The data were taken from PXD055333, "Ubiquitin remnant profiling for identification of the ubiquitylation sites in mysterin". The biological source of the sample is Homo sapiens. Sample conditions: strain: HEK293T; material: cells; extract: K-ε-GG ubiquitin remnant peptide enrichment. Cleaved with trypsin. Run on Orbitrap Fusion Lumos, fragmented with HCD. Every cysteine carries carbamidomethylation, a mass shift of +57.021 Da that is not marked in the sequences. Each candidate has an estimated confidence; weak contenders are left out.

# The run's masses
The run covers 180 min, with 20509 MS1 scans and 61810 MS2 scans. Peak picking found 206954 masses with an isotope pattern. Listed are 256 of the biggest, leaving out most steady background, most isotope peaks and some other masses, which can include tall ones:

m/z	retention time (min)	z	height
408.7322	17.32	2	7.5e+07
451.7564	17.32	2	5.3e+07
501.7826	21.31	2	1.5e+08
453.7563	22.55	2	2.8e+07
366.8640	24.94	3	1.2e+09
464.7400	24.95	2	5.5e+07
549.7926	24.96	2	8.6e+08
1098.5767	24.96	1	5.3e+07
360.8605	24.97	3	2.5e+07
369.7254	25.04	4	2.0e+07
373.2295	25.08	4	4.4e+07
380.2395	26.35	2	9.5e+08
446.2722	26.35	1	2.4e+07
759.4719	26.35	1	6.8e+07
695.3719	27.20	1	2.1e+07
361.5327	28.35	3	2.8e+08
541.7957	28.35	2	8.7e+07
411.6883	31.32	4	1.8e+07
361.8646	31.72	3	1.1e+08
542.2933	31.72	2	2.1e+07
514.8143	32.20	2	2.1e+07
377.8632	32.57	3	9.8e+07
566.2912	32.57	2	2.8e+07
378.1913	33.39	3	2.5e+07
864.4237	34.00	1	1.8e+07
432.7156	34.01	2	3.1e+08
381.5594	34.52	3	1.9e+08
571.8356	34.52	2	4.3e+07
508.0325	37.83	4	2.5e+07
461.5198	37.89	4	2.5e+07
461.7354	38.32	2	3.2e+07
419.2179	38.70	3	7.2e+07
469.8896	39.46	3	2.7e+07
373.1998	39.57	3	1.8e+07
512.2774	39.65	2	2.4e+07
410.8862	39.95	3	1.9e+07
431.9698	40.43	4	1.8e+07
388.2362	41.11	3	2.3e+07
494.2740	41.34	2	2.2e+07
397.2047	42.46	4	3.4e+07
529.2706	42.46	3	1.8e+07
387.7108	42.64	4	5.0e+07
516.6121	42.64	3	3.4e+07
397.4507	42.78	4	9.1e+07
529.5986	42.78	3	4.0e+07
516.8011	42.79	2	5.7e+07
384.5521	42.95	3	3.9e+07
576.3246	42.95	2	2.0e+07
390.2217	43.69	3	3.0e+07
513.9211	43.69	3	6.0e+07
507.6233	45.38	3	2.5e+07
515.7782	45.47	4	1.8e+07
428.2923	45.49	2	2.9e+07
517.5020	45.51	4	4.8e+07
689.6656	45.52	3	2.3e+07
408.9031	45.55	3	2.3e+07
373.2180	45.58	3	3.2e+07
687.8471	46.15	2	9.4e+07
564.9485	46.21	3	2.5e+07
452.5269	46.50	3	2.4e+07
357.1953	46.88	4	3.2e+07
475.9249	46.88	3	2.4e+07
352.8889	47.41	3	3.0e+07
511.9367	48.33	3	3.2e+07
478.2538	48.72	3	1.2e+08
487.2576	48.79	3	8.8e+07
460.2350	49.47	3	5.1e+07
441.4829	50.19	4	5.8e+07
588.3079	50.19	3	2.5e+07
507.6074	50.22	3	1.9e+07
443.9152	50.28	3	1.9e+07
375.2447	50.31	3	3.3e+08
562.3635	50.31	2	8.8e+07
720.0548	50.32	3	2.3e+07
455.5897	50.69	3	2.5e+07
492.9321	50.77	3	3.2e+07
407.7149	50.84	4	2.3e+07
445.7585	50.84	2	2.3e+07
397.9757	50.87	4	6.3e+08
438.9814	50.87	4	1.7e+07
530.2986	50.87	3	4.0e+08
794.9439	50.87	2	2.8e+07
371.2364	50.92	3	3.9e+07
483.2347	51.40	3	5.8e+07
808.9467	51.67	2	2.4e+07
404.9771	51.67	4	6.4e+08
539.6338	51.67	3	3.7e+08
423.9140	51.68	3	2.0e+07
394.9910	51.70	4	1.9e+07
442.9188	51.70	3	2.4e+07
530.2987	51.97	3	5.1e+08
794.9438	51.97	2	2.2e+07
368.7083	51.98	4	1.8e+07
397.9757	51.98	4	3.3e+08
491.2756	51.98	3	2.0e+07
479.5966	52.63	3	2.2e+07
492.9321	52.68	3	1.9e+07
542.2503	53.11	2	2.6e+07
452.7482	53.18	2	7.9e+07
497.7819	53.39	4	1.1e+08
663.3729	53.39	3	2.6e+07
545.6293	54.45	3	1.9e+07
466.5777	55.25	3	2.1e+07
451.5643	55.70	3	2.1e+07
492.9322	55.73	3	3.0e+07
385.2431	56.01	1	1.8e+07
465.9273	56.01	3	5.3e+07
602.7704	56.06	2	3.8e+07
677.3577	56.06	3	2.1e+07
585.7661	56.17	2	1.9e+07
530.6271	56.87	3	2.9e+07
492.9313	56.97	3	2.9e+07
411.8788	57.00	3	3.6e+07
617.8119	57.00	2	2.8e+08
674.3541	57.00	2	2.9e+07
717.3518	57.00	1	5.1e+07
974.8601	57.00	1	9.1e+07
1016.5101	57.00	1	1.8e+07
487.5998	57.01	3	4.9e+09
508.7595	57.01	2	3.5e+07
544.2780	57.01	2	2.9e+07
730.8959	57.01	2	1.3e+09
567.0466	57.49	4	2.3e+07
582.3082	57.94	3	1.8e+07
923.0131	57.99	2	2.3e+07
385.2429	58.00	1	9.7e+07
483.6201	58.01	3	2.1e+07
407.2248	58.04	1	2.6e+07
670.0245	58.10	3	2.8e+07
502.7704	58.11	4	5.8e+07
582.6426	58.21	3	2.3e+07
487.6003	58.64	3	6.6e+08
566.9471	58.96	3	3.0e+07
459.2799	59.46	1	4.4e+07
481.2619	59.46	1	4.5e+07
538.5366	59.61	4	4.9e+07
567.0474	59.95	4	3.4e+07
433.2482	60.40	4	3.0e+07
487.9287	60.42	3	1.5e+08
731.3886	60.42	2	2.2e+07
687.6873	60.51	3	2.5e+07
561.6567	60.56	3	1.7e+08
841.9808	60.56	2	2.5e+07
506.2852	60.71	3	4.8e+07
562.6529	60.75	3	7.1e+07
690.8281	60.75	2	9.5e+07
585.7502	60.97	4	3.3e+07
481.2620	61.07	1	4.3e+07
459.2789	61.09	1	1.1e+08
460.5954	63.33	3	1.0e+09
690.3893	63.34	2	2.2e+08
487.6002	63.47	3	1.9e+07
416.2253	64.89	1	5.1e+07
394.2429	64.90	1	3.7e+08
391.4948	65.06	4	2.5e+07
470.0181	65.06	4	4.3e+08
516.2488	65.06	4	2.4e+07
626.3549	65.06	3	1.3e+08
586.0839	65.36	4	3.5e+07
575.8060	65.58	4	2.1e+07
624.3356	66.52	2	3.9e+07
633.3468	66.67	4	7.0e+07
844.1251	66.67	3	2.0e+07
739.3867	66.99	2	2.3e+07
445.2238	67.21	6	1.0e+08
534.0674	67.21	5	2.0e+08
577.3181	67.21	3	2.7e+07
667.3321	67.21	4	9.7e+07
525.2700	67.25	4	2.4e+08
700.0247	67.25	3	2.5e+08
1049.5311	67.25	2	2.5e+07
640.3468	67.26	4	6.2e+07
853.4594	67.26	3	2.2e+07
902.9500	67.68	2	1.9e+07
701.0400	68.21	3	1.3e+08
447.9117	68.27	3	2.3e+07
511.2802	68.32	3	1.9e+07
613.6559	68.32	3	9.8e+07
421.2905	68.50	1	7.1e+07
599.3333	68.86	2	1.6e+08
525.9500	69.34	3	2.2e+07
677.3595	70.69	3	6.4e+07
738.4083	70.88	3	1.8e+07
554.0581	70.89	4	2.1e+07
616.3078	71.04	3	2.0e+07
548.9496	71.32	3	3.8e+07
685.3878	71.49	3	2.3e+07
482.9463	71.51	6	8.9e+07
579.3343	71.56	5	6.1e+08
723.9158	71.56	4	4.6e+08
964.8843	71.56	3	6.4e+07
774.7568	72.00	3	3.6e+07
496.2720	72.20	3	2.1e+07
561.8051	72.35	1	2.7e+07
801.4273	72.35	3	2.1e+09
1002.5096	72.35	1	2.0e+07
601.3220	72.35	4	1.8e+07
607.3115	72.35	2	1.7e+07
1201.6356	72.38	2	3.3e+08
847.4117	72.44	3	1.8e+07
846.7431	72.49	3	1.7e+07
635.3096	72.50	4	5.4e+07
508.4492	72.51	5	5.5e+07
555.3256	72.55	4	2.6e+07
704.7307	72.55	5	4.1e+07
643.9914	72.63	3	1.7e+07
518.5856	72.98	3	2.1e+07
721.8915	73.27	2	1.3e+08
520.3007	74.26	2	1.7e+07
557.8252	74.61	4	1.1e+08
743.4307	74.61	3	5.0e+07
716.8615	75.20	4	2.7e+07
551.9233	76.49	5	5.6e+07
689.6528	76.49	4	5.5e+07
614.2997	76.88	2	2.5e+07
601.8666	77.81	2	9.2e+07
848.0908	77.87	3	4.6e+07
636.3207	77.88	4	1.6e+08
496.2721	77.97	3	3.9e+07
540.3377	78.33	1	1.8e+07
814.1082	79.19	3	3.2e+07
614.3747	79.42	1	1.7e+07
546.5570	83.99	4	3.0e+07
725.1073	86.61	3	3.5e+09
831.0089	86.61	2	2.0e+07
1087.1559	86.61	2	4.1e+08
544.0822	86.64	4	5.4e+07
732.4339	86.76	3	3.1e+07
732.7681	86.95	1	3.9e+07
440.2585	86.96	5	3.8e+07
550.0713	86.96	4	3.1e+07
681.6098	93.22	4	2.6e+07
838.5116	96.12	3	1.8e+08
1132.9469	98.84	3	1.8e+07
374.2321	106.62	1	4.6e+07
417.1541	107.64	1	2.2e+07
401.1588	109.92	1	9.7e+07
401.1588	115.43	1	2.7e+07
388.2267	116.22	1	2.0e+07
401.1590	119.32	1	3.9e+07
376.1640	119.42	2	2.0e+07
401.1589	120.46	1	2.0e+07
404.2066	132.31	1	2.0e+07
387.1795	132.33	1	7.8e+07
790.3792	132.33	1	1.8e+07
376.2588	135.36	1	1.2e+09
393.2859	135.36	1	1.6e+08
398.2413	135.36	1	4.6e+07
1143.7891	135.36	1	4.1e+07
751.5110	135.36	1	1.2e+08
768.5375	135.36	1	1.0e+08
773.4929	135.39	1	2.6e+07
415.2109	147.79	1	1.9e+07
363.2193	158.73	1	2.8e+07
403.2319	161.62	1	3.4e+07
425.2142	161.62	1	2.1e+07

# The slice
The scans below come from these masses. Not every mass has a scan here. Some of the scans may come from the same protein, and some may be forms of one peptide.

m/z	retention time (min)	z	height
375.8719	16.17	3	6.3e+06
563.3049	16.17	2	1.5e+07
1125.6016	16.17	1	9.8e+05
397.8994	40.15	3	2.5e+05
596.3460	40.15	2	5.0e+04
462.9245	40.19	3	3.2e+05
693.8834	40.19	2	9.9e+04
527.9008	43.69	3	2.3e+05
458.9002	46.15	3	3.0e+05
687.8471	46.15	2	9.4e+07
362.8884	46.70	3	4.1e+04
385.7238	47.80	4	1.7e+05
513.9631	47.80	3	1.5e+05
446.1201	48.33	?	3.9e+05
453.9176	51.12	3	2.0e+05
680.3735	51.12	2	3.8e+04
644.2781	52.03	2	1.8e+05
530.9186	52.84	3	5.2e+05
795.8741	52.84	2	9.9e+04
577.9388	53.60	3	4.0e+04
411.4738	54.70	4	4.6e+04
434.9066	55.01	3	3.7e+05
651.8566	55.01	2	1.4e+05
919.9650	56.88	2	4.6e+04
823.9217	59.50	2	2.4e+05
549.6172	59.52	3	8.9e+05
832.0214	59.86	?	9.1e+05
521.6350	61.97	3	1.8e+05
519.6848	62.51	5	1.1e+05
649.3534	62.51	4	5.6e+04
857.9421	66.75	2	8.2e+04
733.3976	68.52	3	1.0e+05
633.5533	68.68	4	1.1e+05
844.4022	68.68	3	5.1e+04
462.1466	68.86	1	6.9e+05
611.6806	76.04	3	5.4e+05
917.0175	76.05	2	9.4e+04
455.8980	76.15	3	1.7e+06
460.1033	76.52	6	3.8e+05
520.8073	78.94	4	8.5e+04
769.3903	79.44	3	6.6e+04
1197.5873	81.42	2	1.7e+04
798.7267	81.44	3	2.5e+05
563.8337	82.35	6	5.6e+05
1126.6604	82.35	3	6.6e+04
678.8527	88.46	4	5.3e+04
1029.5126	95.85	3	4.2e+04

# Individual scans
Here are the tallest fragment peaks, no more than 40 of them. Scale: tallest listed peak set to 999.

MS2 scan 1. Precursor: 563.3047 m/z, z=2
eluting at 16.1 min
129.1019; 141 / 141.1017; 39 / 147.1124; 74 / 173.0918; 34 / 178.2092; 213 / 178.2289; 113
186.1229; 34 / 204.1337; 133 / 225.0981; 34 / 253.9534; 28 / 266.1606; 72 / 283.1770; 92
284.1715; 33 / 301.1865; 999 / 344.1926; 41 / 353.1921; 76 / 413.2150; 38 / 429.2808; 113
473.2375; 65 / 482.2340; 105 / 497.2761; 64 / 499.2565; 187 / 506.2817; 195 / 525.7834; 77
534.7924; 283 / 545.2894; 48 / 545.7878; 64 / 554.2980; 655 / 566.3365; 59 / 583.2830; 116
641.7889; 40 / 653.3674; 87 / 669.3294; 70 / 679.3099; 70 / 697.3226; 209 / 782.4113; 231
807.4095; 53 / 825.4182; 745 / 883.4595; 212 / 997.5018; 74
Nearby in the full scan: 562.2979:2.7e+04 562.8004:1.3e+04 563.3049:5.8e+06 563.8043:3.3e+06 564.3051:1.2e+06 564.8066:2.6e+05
Peak labels: 147.11 [y1], 204.13 [y2], 301.19 [y3], 429.28 [y4], 566.34 [y5], 653.37 [y6], 782.41 [y7], 883.46 [y8], 344.19 [b2], 473.24 [b3], 697.32 [b5], 825.42 [b6], 413.22 [b6^2+], 129.10 [y1-H2O], 186.12 [y2-H2O], 283.18 [y3-H2O], 679.31 [b5-H2O], 807.41 [b6-H2O], 669.33 [a5], 554.30 [precursor-H2O^2+], 225.10 [internal SH], 266.16 [internal HK], 353.19 [internal SHK], 482.23 [internal ESHK]
Top candidate: K[+114.0429]TESHKPGK (confidence 0.99)

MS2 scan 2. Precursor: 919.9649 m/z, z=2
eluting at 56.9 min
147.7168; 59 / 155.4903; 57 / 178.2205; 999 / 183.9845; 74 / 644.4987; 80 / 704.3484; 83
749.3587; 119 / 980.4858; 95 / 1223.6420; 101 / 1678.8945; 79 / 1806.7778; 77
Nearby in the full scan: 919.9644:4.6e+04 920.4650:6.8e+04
Peak labels: 704.35 [y5], 980.49 [y7], 749.36 [y11^2+]
Top candidate: EIVSGMK[+114.0429]YIQHTYR (confidence 0.60) or another sequence or form (confidence 0.40)

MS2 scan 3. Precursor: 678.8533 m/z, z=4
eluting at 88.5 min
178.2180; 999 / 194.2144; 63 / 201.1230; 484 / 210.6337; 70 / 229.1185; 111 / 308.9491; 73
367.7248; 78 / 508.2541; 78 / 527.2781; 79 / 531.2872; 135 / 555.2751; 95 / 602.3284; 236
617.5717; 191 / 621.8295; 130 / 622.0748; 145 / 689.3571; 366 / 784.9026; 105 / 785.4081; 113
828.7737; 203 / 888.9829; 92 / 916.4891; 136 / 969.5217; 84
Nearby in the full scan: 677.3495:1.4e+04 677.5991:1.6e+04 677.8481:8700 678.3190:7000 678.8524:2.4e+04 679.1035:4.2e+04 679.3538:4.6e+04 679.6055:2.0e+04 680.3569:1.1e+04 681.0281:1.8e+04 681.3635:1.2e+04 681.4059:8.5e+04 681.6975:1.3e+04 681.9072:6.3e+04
Peak labels: 531.29 [y4], 602.33 [y5], 689.36 [y6], 916.49 [y8], 828.77 [y21^3+], 621.83 [y21^4+], 229.12 [b2], 785.41 [y7-NH3], 201.12 [a2], 622.07 [y21^4+ isotope]
Top candidate: DLPGALDEKELIEK[+114.0429]MNLSAIQDR (confidence 0.35) or DLPGALDEK[+114.0429]ELIEKMNLSAIQDR (confidence 0.20) or another sequence or form (confidence 0.45)
Too few site-determining ions to place the modification firmly.

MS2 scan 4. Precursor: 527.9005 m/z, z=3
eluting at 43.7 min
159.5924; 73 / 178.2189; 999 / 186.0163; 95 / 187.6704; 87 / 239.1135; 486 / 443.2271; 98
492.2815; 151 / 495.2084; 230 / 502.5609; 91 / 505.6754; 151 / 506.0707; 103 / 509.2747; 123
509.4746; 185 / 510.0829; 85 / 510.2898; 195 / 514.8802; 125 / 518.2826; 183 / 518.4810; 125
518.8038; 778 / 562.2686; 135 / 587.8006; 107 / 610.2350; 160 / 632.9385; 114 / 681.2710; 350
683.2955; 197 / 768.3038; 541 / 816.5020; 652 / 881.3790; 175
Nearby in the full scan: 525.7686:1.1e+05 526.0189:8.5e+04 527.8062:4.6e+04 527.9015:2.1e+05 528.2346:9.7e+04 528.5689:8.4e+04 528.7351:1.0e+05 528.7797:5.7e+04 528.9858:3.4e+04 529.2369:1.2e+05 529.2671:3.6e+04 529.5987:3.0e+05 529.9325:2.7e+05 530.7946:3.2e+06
Peak labels: 495.21 [y4], 610.24 [y5], 681.27 [y6], 768.30 [y7], 881.38 [y8], 562.27 [y9^2+], 683.30 [b5-H2O], 443.23 [internal AEK[+114.0429]]
Top candidate: EEAEK[+114.0429]LSADCGMK (confidence 0.99)

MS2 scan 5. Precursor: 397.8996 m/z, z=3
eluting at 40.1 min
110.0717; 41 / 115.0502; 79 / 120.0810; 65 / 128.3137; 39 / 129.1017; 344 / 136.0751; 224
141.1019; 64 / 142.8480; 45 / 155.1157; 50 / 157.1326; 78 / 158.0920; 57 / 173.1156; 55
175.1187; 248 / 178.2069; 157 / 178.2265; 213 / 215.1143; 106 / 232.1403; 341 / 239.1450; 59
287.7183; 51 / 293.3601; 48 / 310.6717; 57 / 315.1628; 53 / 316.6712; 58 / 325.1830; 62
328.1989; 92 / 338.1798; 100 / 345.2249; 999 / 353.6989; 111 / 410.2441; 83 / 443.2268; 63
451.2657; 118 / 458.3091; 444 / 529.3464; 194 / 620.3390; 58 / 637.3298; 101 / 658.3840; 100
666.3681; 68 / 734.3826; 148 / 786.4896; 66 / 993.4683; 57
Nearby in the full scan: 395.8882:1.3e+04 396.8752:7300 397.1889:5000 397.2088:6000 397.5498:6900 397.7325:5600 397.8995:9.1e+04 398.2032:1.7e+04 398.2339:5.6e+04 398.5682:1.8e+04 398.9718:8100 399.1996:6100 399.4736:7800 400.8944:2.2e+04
Peak labels: 175.12 [y1], 232.14 [y2], 345.22 [y3], 173.12 [y3^2+], 458.31 [y4], 529.35 [y5], 658.38 [y6], 734.38 [b5], 158.09 [y1-NH3], 215.11 [y2-NH3], 328.20 [y3-NH3], 443.23 [internal K[+114.0429]EA], 136.08 [Y immonium]
Top candidate: KYK[+114.0429]EALLGR (confidence 0.90) or K[+114.0429]YKEALLGR (confidence 0.10)
Too few site-determining ions to place the modification firmly.

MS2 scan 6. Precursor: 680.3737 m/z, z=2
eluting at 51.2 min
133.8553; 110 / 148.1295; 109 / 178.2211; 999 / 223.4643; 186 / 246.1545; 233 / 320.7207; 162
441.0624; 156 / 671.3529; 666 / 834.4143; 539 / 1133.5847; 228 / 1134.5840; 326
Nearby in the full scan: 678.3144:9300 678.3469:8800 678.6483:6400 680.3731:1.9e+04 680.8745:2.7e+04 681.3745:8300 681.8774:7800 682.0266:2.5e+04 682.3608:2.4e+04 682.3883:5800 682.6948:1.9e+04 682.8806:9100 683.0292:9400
Peak labels: 246.15 [y2], 671.35 [y6], 834.41 [y7], 1133.58 [y9]
Top candidate: LLGK[+114.0429]YPNVDAR (confidence 0.90)

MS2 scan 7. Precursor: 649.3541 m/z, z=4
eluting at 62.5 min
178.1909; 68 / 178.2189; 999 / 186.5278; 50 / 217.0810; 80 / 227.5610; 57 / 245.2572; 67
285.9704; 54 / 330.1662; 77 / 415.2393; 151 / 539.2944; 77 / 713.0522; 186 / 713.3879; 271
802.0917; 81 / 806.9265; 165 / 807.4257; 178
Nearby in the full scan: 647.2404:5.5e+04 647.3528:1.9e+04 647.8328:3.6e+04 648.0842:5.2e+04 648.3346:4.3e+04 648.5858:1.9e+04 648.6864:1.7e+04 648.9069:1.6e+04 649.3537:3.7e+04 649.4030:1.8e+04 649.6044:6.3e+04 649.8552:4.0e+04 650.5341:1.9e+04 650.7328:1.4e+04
Peak labels: 415.24 [y7^2+], 806.93 [y13^2+], 713.05 [y18^3+], 217.08 [b2], 330.17 [b3], 807.43 [b21^3+], 713.39 [y18^3+ isotope]
Top candidate: SELKPGELKPLSK[+114.0429]EDLGLHAYR (confidence 0.80) or another sequence or form (confidence 0.20)

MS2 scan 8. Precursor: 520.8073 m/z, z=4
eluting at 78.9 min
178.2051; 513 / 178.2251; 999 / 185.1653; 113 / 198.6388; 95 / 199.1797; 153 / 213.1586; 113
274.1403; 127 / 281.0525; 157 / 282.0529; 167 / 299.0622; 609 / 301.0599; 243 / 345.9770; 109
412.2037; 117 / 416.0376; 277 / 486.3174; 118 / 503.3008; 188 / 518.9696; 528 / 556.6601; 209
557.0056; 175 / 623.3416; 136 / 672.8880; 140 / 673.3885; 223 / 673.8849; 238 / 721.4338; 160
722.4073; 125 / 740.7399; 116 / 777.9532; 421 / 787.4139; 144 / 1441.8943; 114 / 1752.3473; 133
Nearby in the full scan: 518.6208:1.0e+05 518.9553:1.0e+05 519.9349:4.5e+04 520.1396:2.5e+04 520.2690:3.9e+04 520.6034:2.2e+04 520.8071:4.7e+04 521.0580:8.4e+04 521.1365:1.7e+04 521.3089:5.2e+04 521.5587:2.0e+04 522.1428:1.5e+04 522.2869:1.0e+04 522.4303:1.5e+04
Peak labels: 721.43 [y6], 672.89 [y10^2+], 777.95 [y12^2+], 518.97 [y12^3+], 556.66 [y13^3+], 503.30 [internal IK[+114.0429]F], 673.39 [y10^2+ isotope], 673.88 [y10^2+ 2nd isotope]
Top candidate: EAVILPIK[+114.0429]FPHLFTGKR (confidence 0.80) or EAVILPIKFPHLFTGK[+114.0429]R (confidence 0.10)
Too few site-determining ions to place the modification firmly.

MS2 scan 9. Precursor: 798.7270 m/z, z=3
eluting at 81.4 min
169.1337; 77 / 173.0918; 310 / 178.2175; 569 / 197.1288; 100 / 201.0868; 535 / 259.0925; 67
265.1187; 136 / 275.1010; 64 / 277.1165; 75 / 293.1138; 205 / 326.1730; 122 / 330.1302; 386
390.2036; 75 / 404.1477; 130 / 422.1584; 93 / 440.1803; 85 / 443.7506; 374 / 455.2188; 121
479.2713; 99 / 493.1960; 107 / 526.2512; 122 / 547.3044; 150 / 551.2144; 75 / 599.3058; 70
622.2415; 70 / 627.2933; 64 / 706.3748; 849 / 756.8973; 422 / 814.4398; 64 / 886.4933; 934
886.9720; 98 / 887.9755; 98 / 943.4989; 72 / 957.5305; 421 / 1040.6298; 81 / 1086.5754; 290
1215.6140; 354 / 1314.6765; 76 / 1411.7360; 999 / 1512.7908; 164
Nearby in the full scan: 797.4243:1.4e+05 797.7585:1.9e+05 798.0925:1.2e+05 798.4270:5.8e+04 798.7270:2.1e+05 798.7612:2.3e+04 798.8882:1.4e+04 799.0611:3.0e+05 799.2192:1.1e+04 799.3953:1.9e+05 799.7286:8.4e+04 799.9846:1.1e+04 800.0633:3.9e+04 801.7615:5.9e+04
Peak labels: 547.30 [y5], 886.49 [y7], 443.75 [y7^2+], 957.53 [y8], 479.27 [y8^2+], 1086.58 [y9], 1215.61 [y10], 1314.68 [y11], 1411.74 [y12], 706.37 [y12^2+], 1512.79 [y13], 756.90 [y13^2+], 886.97 [y15^2+], 201.09 [b2], 330.13 [b3], 493.20 [b4], 622.24 [b5], 599.31 [y10-H2O^2+], 173.09 [a2], 169.13 [internal PV-CO], 197.13 [internal PV], 259.09 [internal EE], 265.12 [internal EY-CO], 275.10 [internal EY-H2O], 277.12 [internal EF], 293.11 [internal EY], 326.17 [internal PVE], 390.20 [internal EFL], 404.15 [internal EEY-H2O], 422.16 [internal EEY], 440.18 [internal YEF], 526.25 [internal PVEEA]
Top candidate: AEEYEFLTPVEEAPK[+114.0429]GMLAR (confidence 0.99)

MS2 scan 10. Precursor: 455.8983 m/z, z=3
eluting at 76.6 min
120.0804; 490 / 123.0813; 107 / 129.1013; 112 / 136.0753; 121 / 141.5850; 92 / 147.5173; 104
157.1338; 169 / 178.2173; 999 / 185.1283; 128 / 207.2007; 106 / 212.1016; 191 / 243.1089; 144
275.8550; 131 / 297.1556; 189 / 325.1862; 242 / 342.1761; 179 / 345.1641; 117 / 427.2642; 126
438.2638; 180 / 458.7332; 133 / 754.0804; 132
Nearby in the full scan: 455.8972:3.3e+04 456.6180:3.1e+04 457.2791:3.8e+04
Peak labels: no assignments
Top candidate: no reliable match

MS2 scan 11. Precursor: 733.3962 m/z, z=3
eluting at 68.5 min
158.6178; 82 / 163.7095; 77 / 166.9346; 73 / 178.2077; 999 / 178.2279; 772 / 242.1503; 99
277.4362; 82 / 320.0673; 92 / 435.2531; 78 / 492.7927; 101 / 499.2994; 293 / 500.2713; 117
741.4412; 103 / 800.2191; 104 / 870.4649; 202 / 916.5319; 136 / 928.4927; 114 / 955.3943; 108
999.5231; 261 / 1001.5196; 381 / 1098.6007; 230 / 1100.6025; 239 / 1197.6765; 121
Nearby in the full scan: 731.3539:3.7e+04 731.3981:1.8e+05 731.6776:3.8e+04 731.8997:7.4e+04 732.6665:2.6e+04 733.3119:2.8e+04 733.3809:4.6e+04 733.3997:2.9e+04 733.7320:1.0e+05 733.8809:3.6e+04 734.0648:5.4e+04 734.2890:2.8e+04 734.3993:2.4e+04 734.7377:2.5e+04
Peak labels: 499.30 [y4], 741.44 [y5], 870.46 [y6], 1001.52 [y7], 1100.60 [y8], 928.49 [b8], 999.52 [b9], 500.27 [b9^2+], 1098.60 [b10], 1197.68 [b11], 242.15 [internal LQ]
Top candidate: KLQEQLMGAVVMEK[+114.0429]PNIR (confidence 0.90)

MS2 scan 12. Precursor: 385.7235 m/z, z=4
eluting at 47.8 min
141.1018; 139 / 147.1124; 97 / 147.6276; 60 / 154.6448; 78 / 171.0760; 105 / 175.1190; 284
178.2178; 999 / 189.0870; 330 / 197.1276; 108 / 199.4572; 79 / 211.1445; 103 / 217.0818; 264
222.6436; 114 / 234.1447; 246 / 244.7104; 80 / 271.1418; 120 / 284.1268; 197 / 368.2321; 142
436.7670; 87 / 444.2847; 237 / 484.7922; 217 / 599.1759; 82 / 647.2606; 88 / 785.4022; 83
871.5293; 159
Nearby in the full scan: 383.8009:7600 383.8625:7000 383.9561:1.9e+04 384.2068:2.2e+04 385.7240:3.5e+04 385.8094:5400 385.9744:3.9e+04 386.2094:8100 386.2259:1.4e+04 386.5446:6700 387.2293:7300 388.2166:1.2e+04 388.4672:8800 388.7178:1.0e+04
Peak labels: 147.11 [y1], 234.14 [y2], 444.28 [y4], 222.64 [y4^2+], 871.53 [y8], 484.79 [y9^2+], 217.08 [b2], 189.09 [a2]
Top candidate: SELK[+114.0429]PGELKPLSK (confidence 0.98)

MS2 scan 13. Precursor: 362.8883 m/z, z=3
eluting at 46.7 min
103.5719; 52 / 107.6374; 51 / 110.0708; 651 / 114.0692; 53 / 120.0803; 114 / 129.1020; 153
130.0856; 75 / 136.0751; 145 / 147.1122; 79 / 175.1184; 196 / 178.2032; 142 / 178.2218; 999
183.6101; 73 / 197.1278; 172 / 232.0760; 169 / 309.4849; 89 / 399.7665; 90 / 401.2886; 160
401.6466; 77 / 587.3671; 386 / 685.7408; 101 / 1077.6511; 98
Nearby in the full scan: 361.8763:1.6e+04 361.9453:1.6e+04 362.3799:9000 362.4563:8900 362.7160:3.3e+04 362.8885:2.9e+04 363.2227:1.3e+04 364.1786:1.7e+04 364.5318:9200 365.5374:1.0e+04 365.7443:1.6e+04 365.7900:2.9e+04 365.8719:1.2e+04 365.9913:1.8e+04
Peak labels: no assignments
Top candidate: no peptide assigned

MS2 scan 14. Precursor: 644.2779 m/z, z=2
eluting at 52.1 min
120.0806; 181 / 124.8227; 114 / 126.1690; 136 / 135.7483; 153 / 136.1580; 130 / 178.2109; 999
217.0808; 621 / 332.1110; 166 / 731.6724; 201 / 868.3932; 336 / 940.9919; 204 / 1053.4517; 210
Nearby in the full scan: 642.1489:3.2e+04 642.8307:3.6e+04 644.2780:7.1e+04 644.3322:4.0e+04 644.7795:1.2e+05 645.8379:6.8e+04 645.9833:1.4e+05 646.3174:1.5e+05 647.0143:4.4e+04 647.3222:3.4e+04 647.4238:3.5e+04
Peak labels: 868.39 [b6], 1053.45 [b8], 217.08 [y2-H2O], 332.11 [internal SED], 120.08 [F immonium]
Top candidate: K[+114.0429]FSEDFGQES (confidence 0.55) or another sequence or form (confidence 0.45)

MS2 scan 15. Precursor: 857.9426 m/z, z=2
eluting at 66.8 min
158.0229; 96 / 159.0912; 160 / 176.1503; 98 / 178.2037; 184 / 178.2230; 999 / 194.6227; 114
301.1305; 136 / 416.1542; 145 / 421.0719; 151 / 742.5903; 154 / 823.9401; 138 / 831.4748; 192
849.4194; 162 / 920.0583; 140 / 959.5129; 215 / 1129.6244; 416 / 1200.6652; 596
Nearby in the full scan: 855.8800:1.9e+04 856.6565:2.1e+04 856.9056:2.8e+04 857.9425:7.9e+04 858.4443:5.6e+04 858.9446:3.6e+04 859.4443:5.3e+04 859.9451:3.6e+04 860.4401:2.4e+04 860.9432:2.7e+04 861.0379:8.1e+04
Peak labels: 959.51 [y8], 1129.62 [y10], 1200.67 [y11], 301.13 [b2], 416.15 [b3], 849.42 [precursor-NH3^2+], 159.09 [W immonium]
Top candidate: WNDVAGLEGAK[+114.0429]EALK (confidence 0.80) or WNDVAGLEGAKEALK[+114.0429] (confidence 0.10)
Too few site-determining ions to place the modification firmly.

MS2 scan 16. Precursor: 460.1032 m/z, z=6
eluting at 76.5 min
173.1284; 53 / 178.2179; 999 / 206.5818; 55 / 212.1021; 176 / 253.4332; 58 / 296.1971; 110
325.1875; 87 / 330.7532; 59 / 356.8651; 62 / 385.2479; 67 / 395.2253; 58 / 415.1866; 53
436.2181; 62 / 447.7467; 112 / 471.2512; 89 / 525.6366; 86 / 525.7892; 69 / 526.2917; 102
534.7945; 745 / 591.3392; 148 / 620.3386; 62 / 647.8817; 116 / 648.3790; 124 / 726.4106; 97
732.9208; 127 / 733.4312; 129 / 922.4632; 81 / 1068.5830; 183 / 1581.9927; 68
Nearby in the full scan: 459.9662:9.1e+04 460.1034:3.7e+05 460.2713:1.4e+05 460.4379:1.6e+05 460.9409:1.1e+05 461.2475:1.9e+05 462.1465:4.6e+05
Peak labels: 1068.58 [y8], 534.79 [y8^2+], 356.87 [y8^3+], 591.34 [y9^2+], 647.88 [y10^2+], 732.92 [y12^2+], 385.25 [b4], 726.41 [b8], 525.79 [y8-H2O^2+], 296.20 [b3-H2O], 173.13 [a2], 212.10 [internal PN], 325.19 [internal LPN], 648.38 [y10^2+ isotope]
Top candidate: VTIAQGGVLPNIQAVLLPK[+114.0429]KTESHK (confidence 0.50) or VTIAQGGVLPNIQAVLLPKK[+114.0429]TESHK (confidence 0.35) or another sequence or form (confidence 0.15)
Too few site-determining ions to place the modification firmly.

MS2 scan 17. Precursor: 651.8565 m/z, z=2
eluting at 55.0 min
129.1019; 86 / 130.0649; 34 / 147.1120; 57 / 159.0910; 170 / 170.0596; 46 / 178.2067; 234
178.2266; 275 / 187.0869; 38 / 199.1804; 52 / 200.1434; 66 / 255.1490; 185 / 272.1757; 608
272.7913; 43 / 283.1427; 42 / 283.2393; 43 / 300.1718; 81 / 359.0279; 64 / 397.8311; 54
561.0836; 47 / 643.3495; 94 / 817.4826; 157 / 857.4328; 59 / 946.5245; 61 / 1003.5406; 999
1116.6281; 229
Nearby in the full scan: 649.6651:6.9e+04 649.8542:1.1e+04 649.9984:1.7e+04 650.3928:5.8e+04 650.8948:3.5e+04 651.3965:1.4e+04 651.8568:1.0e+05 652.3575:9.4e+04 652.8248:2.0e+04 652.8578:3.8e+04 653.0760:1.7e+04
Peak labels: 147.11 [y1], 817.48 [y6], 946.52 [y7], 1003.54 [y8], 1116.63 [y9], 300.17 [b2], 129.10 [y1-H2O], 272.18 [a2], 643.35 [precursor-NH3^2+], 159.09 [W immonium]
Top candidate: WLGESEK[+114.0429]LVK (confidence 0.99)

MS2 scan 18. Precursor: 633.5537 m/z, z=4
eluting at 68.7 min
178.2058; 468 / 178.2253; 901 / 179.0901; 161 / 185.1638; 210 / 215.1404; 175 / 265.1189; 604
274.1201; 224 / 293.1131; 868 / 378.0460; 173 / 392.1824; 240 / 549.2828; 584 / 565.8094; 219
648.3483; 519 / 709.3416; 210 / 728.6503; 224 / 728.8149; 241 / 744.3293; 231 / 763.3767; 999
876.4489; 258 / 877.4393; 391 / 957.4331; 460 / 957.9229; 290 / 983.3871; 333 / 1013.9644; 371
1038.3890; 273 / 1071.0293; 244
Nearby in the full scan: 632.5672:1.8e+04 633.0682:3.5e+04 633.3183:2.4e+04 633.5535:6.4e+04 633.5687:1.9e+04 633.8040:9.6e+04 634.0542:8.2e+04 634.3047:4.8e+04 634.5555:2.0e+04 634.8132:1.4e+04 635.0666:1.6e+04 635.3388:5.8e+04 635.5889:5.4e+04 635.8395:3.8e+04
Peak labels: 549.28 [y3], 648.35 [y4], 763.38 [y5], 876.45 [y6], 957.43 [y15^2+], 1013.96 [y16^2+], 293.11 [b2], 392.18 [b3], 877.44 [b7], 744.33 [b12^2+], 265.12 [a2], 274.12 [internal LC]
Top candidate: YEVLLCVQDHDDPAIDVCK[+114.0429]K (confidence 0.95)

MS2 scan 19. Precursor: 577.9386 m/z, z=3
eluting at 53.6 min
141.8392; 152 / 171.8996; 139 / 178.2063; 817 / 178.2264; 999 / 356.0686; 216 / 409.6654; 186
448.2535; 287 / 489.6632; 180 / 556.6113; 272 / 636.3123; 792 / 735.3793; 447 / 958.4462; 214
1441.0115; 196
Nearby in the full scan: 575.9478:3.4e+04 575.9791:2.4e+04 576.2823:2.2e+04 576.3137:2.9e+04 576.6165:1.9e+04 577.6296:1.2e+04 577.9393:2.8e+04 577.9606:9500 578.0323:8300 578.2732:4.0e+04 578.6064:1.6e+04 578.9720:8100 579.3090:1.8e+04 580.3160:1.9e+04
Peak labels: 636.31 [y6], 735.38 [y7]
Top candidate: IDK[+114.0429]TDYM[+15.9949]VGSYGPR (confidence 0.60) or another sequence or form (confidence 0.40)

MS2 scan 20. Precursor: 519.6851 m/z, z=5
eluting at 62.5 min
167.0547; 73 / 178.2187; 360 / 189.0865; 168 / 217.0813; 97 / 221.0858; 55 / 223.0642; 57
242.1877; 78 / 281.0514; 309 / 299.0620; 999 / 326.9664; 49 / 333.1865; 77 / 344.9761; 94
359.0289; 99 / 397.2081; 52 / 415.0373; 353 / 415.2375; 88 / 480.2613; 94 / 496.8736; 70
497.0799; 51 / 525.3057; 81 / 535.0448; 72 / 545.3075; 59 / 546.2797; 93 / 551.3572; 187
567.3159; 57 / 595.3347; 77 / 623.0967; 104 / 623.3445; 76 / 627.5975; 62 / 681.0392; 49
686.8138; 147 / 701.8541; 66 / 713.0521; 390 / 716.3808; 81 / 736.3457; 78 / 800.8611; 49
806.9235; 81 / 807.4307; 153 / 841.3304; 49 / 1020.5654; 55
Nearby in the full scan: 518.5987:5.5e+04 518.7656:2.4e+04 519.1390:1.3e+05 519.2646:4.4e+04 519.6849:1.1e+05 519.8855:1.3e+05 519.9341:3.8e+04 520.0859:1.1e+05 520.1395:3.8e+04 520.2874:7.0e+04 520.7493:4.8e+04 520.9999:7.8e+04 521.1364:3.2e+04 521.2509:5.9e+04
Peak labels: 546.28 [y4], 716.38 [y6], 415.24 [y7^2+], 701.85 [y11^2+], 806.92 [y13^2+], 713.05 [y18^3+], 217.08 [b2], 807.43 [b21^3+], 189.09 [a2], 397.21 [internal PGEL], 525.31 [internal PGELK]
Top candidate: SELKPGELKPLSK[+114.0429]EDLGLHAYR (confidence 0.85) or another sequence or form (confidence 0.15)

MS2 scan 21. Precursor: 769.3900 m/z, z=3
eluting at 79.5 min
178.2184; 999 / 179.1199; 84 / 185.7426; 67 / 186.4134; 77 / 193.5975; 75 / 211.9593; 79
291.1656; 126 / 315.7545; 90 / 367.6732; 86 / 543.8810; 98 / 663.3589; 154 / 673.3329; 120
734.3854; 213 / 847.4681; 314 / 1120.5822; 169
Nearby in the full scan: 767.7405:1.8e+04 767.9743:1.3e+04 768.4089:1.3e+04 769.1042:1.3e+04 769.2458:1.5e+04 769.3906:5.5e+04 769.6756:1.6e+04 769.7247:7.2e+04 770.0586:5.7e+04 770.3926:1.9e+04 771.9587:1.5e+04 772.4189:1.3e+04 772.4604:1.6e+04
Peak labels: 291.17 [y3], 663.36 [y6], 734.39 [y7], 847.47 [y8], 1120.58 [y10], 673.33 [b5]
Top candidate: K[+114.0429]QSSQIQNSACILASWVSGK (confidence 0.90)

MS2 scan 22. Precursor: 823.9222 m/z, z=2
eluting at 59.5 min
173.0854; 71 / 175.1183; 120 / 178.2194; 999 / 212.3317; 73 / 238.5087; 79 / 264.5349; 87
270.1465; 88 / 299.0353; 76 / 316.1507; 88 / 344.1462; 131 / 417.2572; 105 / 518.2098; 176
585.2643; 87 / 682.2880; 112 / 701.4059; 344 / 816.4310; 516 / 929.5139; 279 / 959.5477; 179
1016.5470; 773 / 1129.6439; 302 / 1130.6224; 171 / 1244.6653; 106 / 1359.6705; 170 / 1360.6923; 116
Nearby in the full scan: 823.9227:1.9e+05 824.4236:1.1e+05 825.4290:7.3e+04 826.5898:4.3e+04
Peak labels: 175.12 [y1], 417.26 [y2], 701.41 [y5], 816.43 [y6], 929.51 [y7], 1016.55 [y8], 1129.64 [y9], 1244.67 [y10], 1359.67 [y11], 518.21 [b5], 270.15 [b3-H2O], 316.15 [internal SLD], 344.15 [internal LDD]
Top candidate: SSLDDLSIDGQVK[+114.0429]R (confidence 0.99)

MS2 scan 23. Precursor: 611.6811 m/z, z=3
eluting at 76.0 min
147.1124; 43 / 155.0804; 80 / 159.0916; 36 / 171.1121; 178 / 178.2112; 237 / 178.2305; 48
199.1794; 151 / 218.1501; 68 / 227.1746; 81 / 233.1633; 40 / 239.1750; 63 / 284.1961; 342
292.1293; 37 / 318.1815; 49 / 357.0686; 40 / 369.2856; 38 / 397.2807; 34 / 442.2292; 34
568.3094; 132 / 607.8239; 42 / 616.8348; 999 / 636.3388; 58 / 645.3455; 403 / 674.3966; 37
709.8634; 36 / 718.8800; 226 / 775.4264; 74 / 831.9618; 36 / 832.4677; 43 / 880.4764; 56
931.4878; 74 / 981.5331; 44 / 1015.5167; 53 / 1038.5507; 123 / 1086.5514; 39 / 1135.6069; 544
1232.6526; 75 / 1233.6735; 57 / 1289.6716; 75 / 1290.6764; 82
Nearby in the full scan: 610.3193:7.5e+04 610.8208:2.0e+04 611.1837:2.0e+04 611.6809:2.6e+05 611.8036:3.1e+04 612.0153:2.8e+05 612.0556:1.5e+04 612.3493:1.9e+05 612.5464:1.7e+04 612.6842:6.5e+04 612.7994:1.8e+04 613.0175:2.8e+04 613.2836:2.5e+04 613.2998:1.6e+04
Peak labels: 147.11 [y1], 218.15 [y2], 880.48 [y7], 981.53 [y8], 1038.55 [y9], 1135.61 [y10], 568.31 [y10^2+], 1232.65 [y11], 616.83 [y11^2+], 1289.67 [y12], 645.35 [y12^2+], 718.88 [y13^2+], 775.43 [y14^2+], 831.96 [y15^2+], 171.11 [b2], 284.20 [b3], 397.28 [b4], 607.82 [y11-H2O^2+], 636.34 [y12-H2O^2+], 709.86 [y13-H2O^2+], 369.29 [a4], 155.08 [internal GP], 199.18 [internal IL-CO], 227.17 [internal IL], 318.18 [internal LFG], 832.47 [y15^2+ isotope], 1290.68 [y12 isotope]
Top candidate: GILLFGPPGTGK[+114.0429]SYLAK (confidence 0.95)

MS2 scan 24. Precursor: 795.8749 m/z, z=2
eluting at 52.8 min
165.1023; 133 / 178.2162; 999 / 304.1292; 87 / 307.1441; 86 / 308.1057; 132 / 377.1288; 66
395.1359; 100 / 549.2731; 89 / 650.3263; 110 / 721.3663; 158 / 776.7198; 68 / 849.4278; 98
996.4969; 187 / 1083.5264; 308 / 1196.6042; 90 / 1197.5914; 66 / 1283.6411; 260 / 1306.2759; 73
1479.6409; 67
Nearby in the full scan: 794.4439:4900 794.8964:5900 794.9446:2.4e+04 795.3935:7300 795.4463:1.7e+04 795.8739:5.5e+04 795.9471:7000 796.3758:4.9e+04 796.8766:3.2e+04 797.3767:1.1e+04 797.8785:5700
Peak labels: 307.14 [y2], 549.27 [y3], 650.33 [y4], 721.37 [y5], 849.43 [y6], 996.50 [y7], 1083.53 [y8], 1196.60 [y9], 1283.64 [y10], 308.11 [b2], 395.14 [b3], 377.13 [b3-H2O]
Top candidate: FCSLSFQATK[+114.0429]CK (confidence 0.99)

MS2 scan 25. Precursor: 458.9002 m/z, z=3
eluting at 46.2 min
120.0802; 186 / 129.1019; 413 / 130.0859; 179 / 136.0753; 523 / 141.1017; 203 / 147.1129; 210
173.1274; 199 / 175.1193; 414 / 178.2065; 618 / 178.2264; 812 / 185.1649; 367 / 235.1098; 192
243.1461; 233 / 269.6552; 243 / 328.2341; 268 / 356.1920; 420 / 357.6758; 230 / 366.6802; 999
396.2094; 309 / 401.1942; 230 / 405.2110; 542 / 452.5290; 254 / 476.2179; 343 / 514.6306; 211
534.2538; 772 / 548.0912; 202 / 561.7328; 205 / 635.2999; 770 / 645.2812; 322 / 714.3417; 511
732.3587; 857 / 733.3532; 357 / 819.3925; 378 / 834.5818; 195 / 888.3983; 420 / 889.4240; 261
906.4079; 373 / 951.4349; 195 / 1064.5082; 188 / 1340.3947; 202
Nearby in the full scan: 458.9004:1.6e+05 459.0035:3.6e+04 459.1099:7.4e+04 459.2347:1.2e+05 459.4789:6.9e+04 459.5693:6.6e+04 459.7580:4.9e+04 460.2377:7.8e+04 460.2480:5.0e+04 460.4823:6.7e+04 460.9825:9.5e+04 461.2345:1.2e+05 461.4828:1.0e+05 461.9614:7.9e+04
Peak labels: 175.12 [y1], 405.21 [y3], 534.25 [y4], 635.30 [y5], 732.36 [y6], 366.68 [y6^2+], 819.39 [y7], 906.41 [y8], 356.19 [b2], 714.34 [y6-H2O], 357.68 [y6-H2O^2+], 401.19 [y7-H2O^2+], 888.40 [y8-H2O], 269.66 [b4-H2O^2+]
Top candidate: [+42.0106]-AK[+114.0429]ISSPTETER (confidence 0.99)

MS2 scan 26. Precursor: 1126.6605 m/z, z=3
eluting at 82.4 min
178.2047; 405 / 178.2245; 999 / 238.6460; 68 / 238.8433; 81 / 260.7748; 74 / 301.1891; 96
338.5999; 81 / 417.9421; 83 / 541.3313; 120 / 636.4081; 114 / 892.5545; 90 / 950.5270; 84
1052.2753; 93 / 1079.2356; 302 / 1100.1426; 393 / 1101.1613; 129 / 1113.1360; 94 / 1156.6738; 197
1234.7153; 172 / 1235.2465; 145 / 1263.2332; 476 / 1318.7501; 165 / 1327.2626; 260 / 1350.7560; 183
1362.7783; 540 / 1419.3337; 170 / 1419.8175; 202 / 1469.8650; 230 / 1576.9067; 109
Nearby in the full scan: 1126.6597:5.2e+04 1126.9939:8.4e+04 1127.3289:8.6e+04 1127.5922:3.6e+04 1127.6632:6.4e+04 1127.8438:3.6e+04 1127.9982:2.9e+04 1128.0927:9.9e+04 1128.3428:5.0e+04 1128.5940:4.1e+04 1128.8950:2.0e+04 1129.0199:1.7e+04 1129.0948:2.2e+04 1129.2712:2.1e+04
Peak labels: 301.19 [y3], 1350.76 [y11], 1576.91 [y13], 1100.14 [y19^2+], 1156.67 [y20^2+], 1234.72 [y22^2+], 1263.23 [y23^2+], 1327.26 [y24^2+], 1362.78 [y25^2+], 1419.33 [y26^2+], 1469.87 [y27^2+], 541.33 [b6], 1318.75 [y24-NH3^2+], 636.41 [b7-H2O], 950.53 [b11-NH3]
Top candidate: LLGGVTIAQGGVLPNIQAVLLPKK[+114.0429]TESHKPGK (confidence 0.30) or LLGGVTIAQGGVLPNIQAVLLPKKTESHK[+114.0429]PGK (confidence 0.30) or LLGGVTIAQGGVLPNIQAVLLPK[+114.0429]KTESHKPGK (confidence 0.20) or LLGGVTIAQGGVLPNIQAVLLPKKTESHKPGK[+114.0429] (confidence 0.05)
Too few site-determining ions to place the modification firmly.

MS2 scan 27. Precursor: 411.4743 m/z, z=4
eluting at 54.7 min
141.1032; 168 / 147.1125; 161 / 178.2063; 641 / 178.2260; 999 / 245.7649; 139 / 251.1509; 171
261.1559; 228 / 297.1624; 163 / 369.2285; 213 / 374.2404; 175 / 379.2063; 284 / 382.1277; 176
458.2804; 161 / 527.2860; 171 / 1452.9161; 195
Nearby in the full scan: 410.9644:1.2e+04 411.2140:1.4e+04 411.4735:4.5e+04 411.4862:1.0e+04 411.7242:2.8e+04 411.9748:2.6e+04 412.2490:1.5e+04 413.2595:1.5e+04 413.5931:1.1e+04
Peak labels: 147.11 [y1], 261.16 [y2], 374.24 [y3], 251.15 [b2], 379.21 [b3]
Top candidate: IHQFVECLK[+114.0429]LNK (confidence 0.90)

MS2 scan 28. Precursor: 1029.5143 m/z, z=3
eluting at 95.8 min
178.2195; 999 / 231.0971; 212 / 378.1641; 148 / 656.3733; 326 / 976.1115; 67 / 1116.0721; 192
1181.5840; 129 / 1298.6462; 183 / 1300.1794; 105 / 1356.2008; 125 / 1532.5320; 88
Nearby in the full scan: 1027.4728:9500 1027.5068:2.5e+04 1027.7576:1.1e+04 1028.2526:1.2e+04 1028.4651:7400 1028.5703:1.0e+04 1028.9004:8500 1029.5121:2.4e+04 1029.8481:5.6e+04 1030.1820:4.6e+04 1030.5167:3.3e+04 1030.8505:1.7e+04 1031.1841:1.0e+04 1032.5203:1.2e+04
Peak labels: 656.37 [y6], 1116.07 [y19^2+], 1181.58 [y20^2+], 1298.65 [y22^2+], 231.10 [b2], 378.16 [b3]
Top candidate: TEFLSFMNTELAAFTK[+114.0429]NQKDPGVLDR (confidence 0.40) or TEFLSFMNTELAAFTKNQK[+114.0429]DPGVLDR (confidence 0.20) or another sequence or form (confidence 0.40)
Too few site-determining ions to place the modification firmly.

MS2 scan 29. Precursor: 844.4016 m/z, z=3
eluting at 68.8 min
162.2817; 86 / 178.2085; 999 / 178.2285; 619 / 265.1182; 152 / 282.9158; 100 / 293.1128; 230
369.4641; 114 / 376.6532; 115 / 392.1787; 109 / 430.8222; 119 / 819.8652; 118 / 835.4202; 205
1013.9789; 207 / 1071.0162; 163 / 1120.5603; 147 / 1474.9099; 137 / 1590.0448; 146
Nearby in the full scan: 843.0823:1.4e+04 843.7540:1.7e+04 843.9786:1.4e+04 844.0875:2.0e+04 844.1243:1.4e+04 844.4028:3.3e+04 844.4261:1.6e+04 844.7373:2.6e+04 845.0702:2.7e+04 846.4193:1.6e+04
The same neutral mass as scan 18, at another charge and at about the same time. The peaks in common include scan 18's b2, b3 and y16^2+.
Peak labels: 1013.98 [y16^2+], 293.11 [b2], 392.18 [b3], 819.87 [b14-NH3^2+], 265.12 [a2]
Top candidate: YEVLLCVQDHDDPAIDVCK[+114.0429]K (confidence 0.55) or another sequence or form (confidence 0.45)

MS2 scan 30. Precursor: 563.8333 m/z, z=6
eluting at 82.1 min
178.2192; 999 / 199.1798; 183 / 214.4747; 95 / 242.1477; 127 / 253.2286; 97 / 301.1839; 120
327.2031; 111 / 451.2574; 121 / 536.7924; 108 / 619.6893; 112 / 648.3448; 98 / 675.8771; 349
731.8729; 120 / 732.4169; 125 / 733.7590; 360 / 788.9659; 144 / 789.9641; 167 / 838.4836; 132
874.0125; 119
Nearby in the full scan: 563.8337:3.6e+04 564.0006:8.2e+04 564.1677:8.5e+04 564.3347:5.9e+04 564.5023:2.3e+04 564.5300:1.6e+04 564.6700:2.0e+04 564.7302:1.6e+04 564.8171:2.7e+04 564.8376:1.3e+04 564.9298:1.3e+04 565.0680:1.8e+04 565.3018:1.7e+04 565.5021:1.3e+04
Peak labels: 301.18 [y3], 675.88 [y11^2+], 732.42 [y12^2+], 788.97 [y13^2+], 838.48 [y14^2+], 874.01 [y15^2+], 733.76 [y19^3+], 199.18 [a2], 242.15 [internal IQ], 327.20 [internal LGGV]
Top candidate: LLGGVTIAQGGVLPNIQAVLLPKK[+114.0429]TESHKPGK (confidence 0.20) or LLGGVTIAQGGVLPNIQAVLLPK[+114.0429]KTESHKPGK (confidence 0.20) or LLGGVTIAQGGVLPNIQAVLLPKKTESHK[+114.0429]PGK (confidence 0.15) or another sequence or form (confidence 0.45)
Too few site-determining ions to place the modification firmly.

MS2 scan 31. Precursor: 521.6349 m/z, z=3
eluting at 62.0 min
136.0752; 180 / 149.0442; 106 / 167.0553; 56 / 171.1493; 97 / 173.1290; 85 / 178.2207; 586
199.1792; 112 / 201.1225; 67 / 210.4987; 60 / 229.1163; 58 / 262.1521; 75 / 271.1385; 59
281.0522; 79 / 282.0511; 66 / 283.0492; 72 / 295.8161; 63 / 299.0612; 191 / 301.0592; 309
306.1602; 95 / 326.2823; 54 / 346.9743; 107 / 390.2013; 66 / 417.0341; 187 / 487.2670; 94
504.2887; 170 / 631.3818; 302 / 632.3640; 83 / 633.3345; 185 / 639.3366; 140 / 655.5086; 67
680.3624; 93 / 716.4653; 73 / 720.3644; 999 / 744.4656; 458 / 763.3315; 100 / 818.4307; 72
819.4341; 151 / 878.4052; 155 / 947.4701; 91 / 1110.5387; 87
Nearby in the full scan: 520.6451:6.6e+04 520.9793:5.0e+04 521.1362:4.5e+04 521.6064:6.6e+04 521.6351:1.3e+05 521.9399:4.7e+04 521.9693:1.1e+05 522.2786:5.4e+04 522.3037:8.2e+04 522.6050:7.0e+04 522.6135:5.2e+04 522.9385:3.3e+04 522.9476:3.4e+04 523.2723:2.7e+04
Peak labels: 262.15 [y2], 504.29 [y3], 633.33 [y4], 720.36 [y5], 819.43 [y6], 631.38 [b5], 744.47 [b6], 487.27 [y3-NH3], 390.20 [internal FLE]
Top candidate: KLFLEIVSEK[+114.0429]SR (confidence 0.99)

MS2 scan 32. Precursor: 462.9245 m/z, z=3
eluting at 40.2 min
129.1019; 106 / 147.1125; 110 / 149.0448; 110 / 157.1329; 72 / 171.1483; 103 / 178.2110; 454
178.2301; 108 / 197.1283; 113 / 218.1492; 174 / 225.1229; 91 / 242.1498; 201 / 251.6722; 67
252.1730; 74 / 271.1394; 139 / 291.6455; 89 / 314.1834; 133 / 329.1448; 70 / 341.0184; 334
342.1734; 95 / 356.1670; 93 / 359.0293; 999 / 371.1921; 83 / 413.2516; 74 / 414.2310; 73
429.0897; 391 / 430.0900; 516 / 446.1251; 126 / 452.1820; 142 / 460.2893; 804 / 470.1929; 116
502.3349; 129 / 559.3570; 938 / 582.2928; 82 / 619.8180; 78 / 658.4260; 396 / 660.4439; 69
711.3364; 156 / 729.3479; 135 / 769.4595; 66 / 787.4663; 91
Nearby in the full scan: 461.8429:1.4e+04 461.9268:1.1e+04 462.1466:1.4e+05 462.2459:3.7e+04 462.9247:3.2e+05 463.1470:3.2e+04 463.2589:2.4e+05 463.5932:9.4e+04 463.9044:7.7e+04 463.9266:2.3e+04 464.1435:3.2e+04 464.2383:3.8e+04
Peak labels: 147.11 [y1], 218.15 [y2], 460.29 [y3], 559.36 [y4], 658.43 [y5], 787.47 [y6], 242.15 [b2], 371.19 [b3], 729.35 [b7], 129.10 [y1-H2O], 769.46 [y6-H2O], 225.12 [b2-NH3], 582.29 [b6-H2O], 711.34 [b7-H2O], 314.18 [internal K[+114.0429]A], 329.14 [internal QEA], 413.25 [internal VK[+114.0429]A]
Top candidate: IQEAGTEVVK[+114.0429]AK (confidence 0.99)

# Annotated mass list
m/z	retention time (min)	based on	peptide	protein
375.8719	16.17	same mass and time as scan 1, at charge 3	K[+114.0429]TESHKPGK	H2AC21
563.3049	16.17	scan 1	K[+114.0429]TESHKPGK	H2AC21
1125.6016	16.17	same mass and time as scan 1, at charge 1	K[+114.0429]TESHKPGK	H2AC21
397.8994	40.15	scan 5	KYK[+114.0429]EALLGR (site uncertain)	ARHGDIA
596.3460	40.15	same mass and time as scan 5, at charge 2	KYK[+114.0429]EALLGR (site uncertain)	ARHGDIA
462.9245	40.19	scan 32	IQEAGTEVVK[+114.0429]AK	MDH2
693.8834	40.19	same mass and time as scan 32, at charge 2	IQEAGTEVVK[+114.0429]AK	MDH2
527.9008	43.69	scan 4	EEAEK[+114.0429]LSADCGMK	RAB39A
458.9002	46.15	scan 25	[+42.0106]-AK[+114.0429]ISSPTETER	S100A11
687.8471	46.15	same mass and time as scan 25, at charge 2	[+42.0106]-AK[+114.0429]ISSPTETER	S100A11
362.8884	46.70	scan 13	not assigned	-
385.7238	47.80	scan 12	SELK[+114.0429]PGELKPLSK	SPRY2
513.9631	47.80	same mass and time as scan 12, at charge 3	SELK[+114.0429]PGELKPLSK	SPRY2
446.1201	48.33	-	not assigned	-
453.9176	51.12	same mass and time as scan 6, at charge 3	LLGK[+114.0429]YPNVDAR	UGCG
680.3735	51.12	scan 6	LLGK[+114.0429]YPNVDAR	UGCG
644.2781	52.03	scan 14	K[+114.0429]FSEDFGQES (uncertain)	VPS4A, if the peptide is right
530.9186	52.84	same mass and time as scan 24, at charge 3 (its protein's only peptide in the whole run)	FCSLSFQATK[+114.0429]CK	TDRD7 (rests on one peptide)
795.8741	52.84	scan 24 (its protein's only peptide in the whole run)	FCSLSFQATK[+114.0429]CK	TDRD7 (rests on one peptide)
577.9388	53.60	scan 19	IDK[+114.0429]TDYM[+15.9949]VGSYGPR (uncertain)	ARHGDIA, if the peptide is right
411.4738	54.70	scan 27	IHQFVECLK[+114.0429]LNK	ABHD6
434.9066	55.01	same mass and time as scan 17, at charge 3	WLGESEK[+114.0429]LVK	VPS4A (or a close relative)
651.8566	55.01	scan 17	WLGESEK[+114.0429]LVK	VPS4A (or a close relative)
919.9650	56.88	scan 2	EIVSGMK[+114.0429]YIQHTYR (uncertain)	ARHGDIA, if the peptide is right
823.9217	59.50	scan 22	SSLDDLSIDGQVK[+114.0429]R	ABHD6
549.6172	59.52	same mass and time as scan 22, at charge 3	SSLDDLSIDGQVK[+114.0429]R	ABHD6
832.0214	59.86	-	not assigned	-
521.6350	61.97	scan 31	KLFLEIVSEK[+114.0429]SR	ABHD6
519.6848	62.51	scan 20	SELKPGELKPLSK[+114.0429]EDLGLHAYR	SPRY2
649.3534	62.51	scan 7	SELKPGELKPLSK[+114.0429]EDLGLHAYR (uncertain)	SPRY2, if the peptide is right
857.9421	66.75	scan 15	WNDVAGLEGAK[+114.0429]EALK (site uncertain)	VPS4A
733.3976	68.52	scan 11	KLQEQLMGAVVMEK[+114.0429]PNIR	VPS4A
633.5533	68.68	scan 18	YEVLLCVQDHDDPAIDVCK[+114.0429]K	UGCG
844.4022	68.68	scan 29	YEVLLCVQDHDDPAIDVCK[+114.0429]K (uncertain)	UGCG, if the peptide is right
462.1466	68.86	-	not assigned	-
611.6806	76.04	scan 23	GILLFGPPGTGK[+114.0429]SYLAK	VPS4A (or a close relative)
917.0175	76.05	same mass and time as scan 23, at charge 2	GILLFGPPGTGK[+114.0429]SYLAK	VPS4A (or a close relative)
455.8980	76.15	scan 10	not assigned	-
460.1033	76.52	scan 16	VTIAQGGVLPNIQAVLLPK[+114.0429]KTESHK (site uncertain)	H2AC21 (or a close relative)
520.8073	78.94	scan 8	EAVILPIK[+114.0429]FPHLFTGKR (site uncertain)	VPS4A (or a close relative)
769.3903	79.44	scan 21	K[+114.0429]QSSQIQNSACILASWVSGK	TRIM65
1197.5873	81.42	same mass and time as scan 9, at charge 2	AEEYEFLTPVEEAPK[+114.0429]GMLAR	ARHGDIA
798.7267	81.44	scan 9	AEEYEFLTPVEEAPK[+114.0429]GMLAR	ARHGDIA
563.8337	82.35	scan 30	LLGGVTIAQGGVLPNIQAVLLPKK[+114.0429]TESHKPGK (only a guess)	H2AC21, if the peptide is right
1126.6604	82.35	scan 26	LLGGVTIAQGGVLPNIQAVLLPKK[+114.0429]TESHKPGK (site uncertain)	H2AC21
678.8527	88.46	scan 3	DLPGALDEKELIEK[+114.0429]MNLSAIQDR (only a guess)	ARL8A, if the peptide is right
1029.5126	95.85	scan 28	TEFLSFMNTELAAFTK[+114.0429]NQKDPGVLDR (only a guess)	S100A11, if the peptide is right

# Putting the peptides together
- Scans 1, 16 and 26: 3 peptides of Histone H2A type 2-B (H2AC21, Q8IUE6). These scans cover residues 97-128 of its 130 residues. 1 of the peptides could also come from a close relative. Scan 30 may belong here too.
- Scans 5 and 9: 2 peptides of Rho GDP-dissociation inhibitor 1 (ARHGDIA, P52565). These scans cover residues 50-58 and 153-172 of its 204 residues. Scans 2 and 19 may belong here too.
- Scans 6 and 18: 2 peptides of Ceramide glucosyltransferase (UGCG, Q16739). These scans cover residues 81-111 of its 394 residues. Scan 29 may belong here too.
- Scans 8, 11, 15, 17 and 23: 5 peptides of Vacuolar protein sorting-associated protein 4A (VPS4A, Q9UN37). These scans cover residues 108-157, 162-178 and 201-210 of its 437 residues. 3 of the peptides could also come from a close relative. Scan 14 may belong here too.
- Scans 12 and 20: 2 peptides of Protein sprouty homolog 2 (SPRY2, O43597). These scans cover residues 156-177 of its 315 residues. Scan 7 may belong here too.
- Scans 22, 27 and 31: 3 peptides of Monoacylglycerol lipase ABHD6 (ABHD6, Q9BV23). These scans cover residues 114-139 and 245-256 of its 337 residues.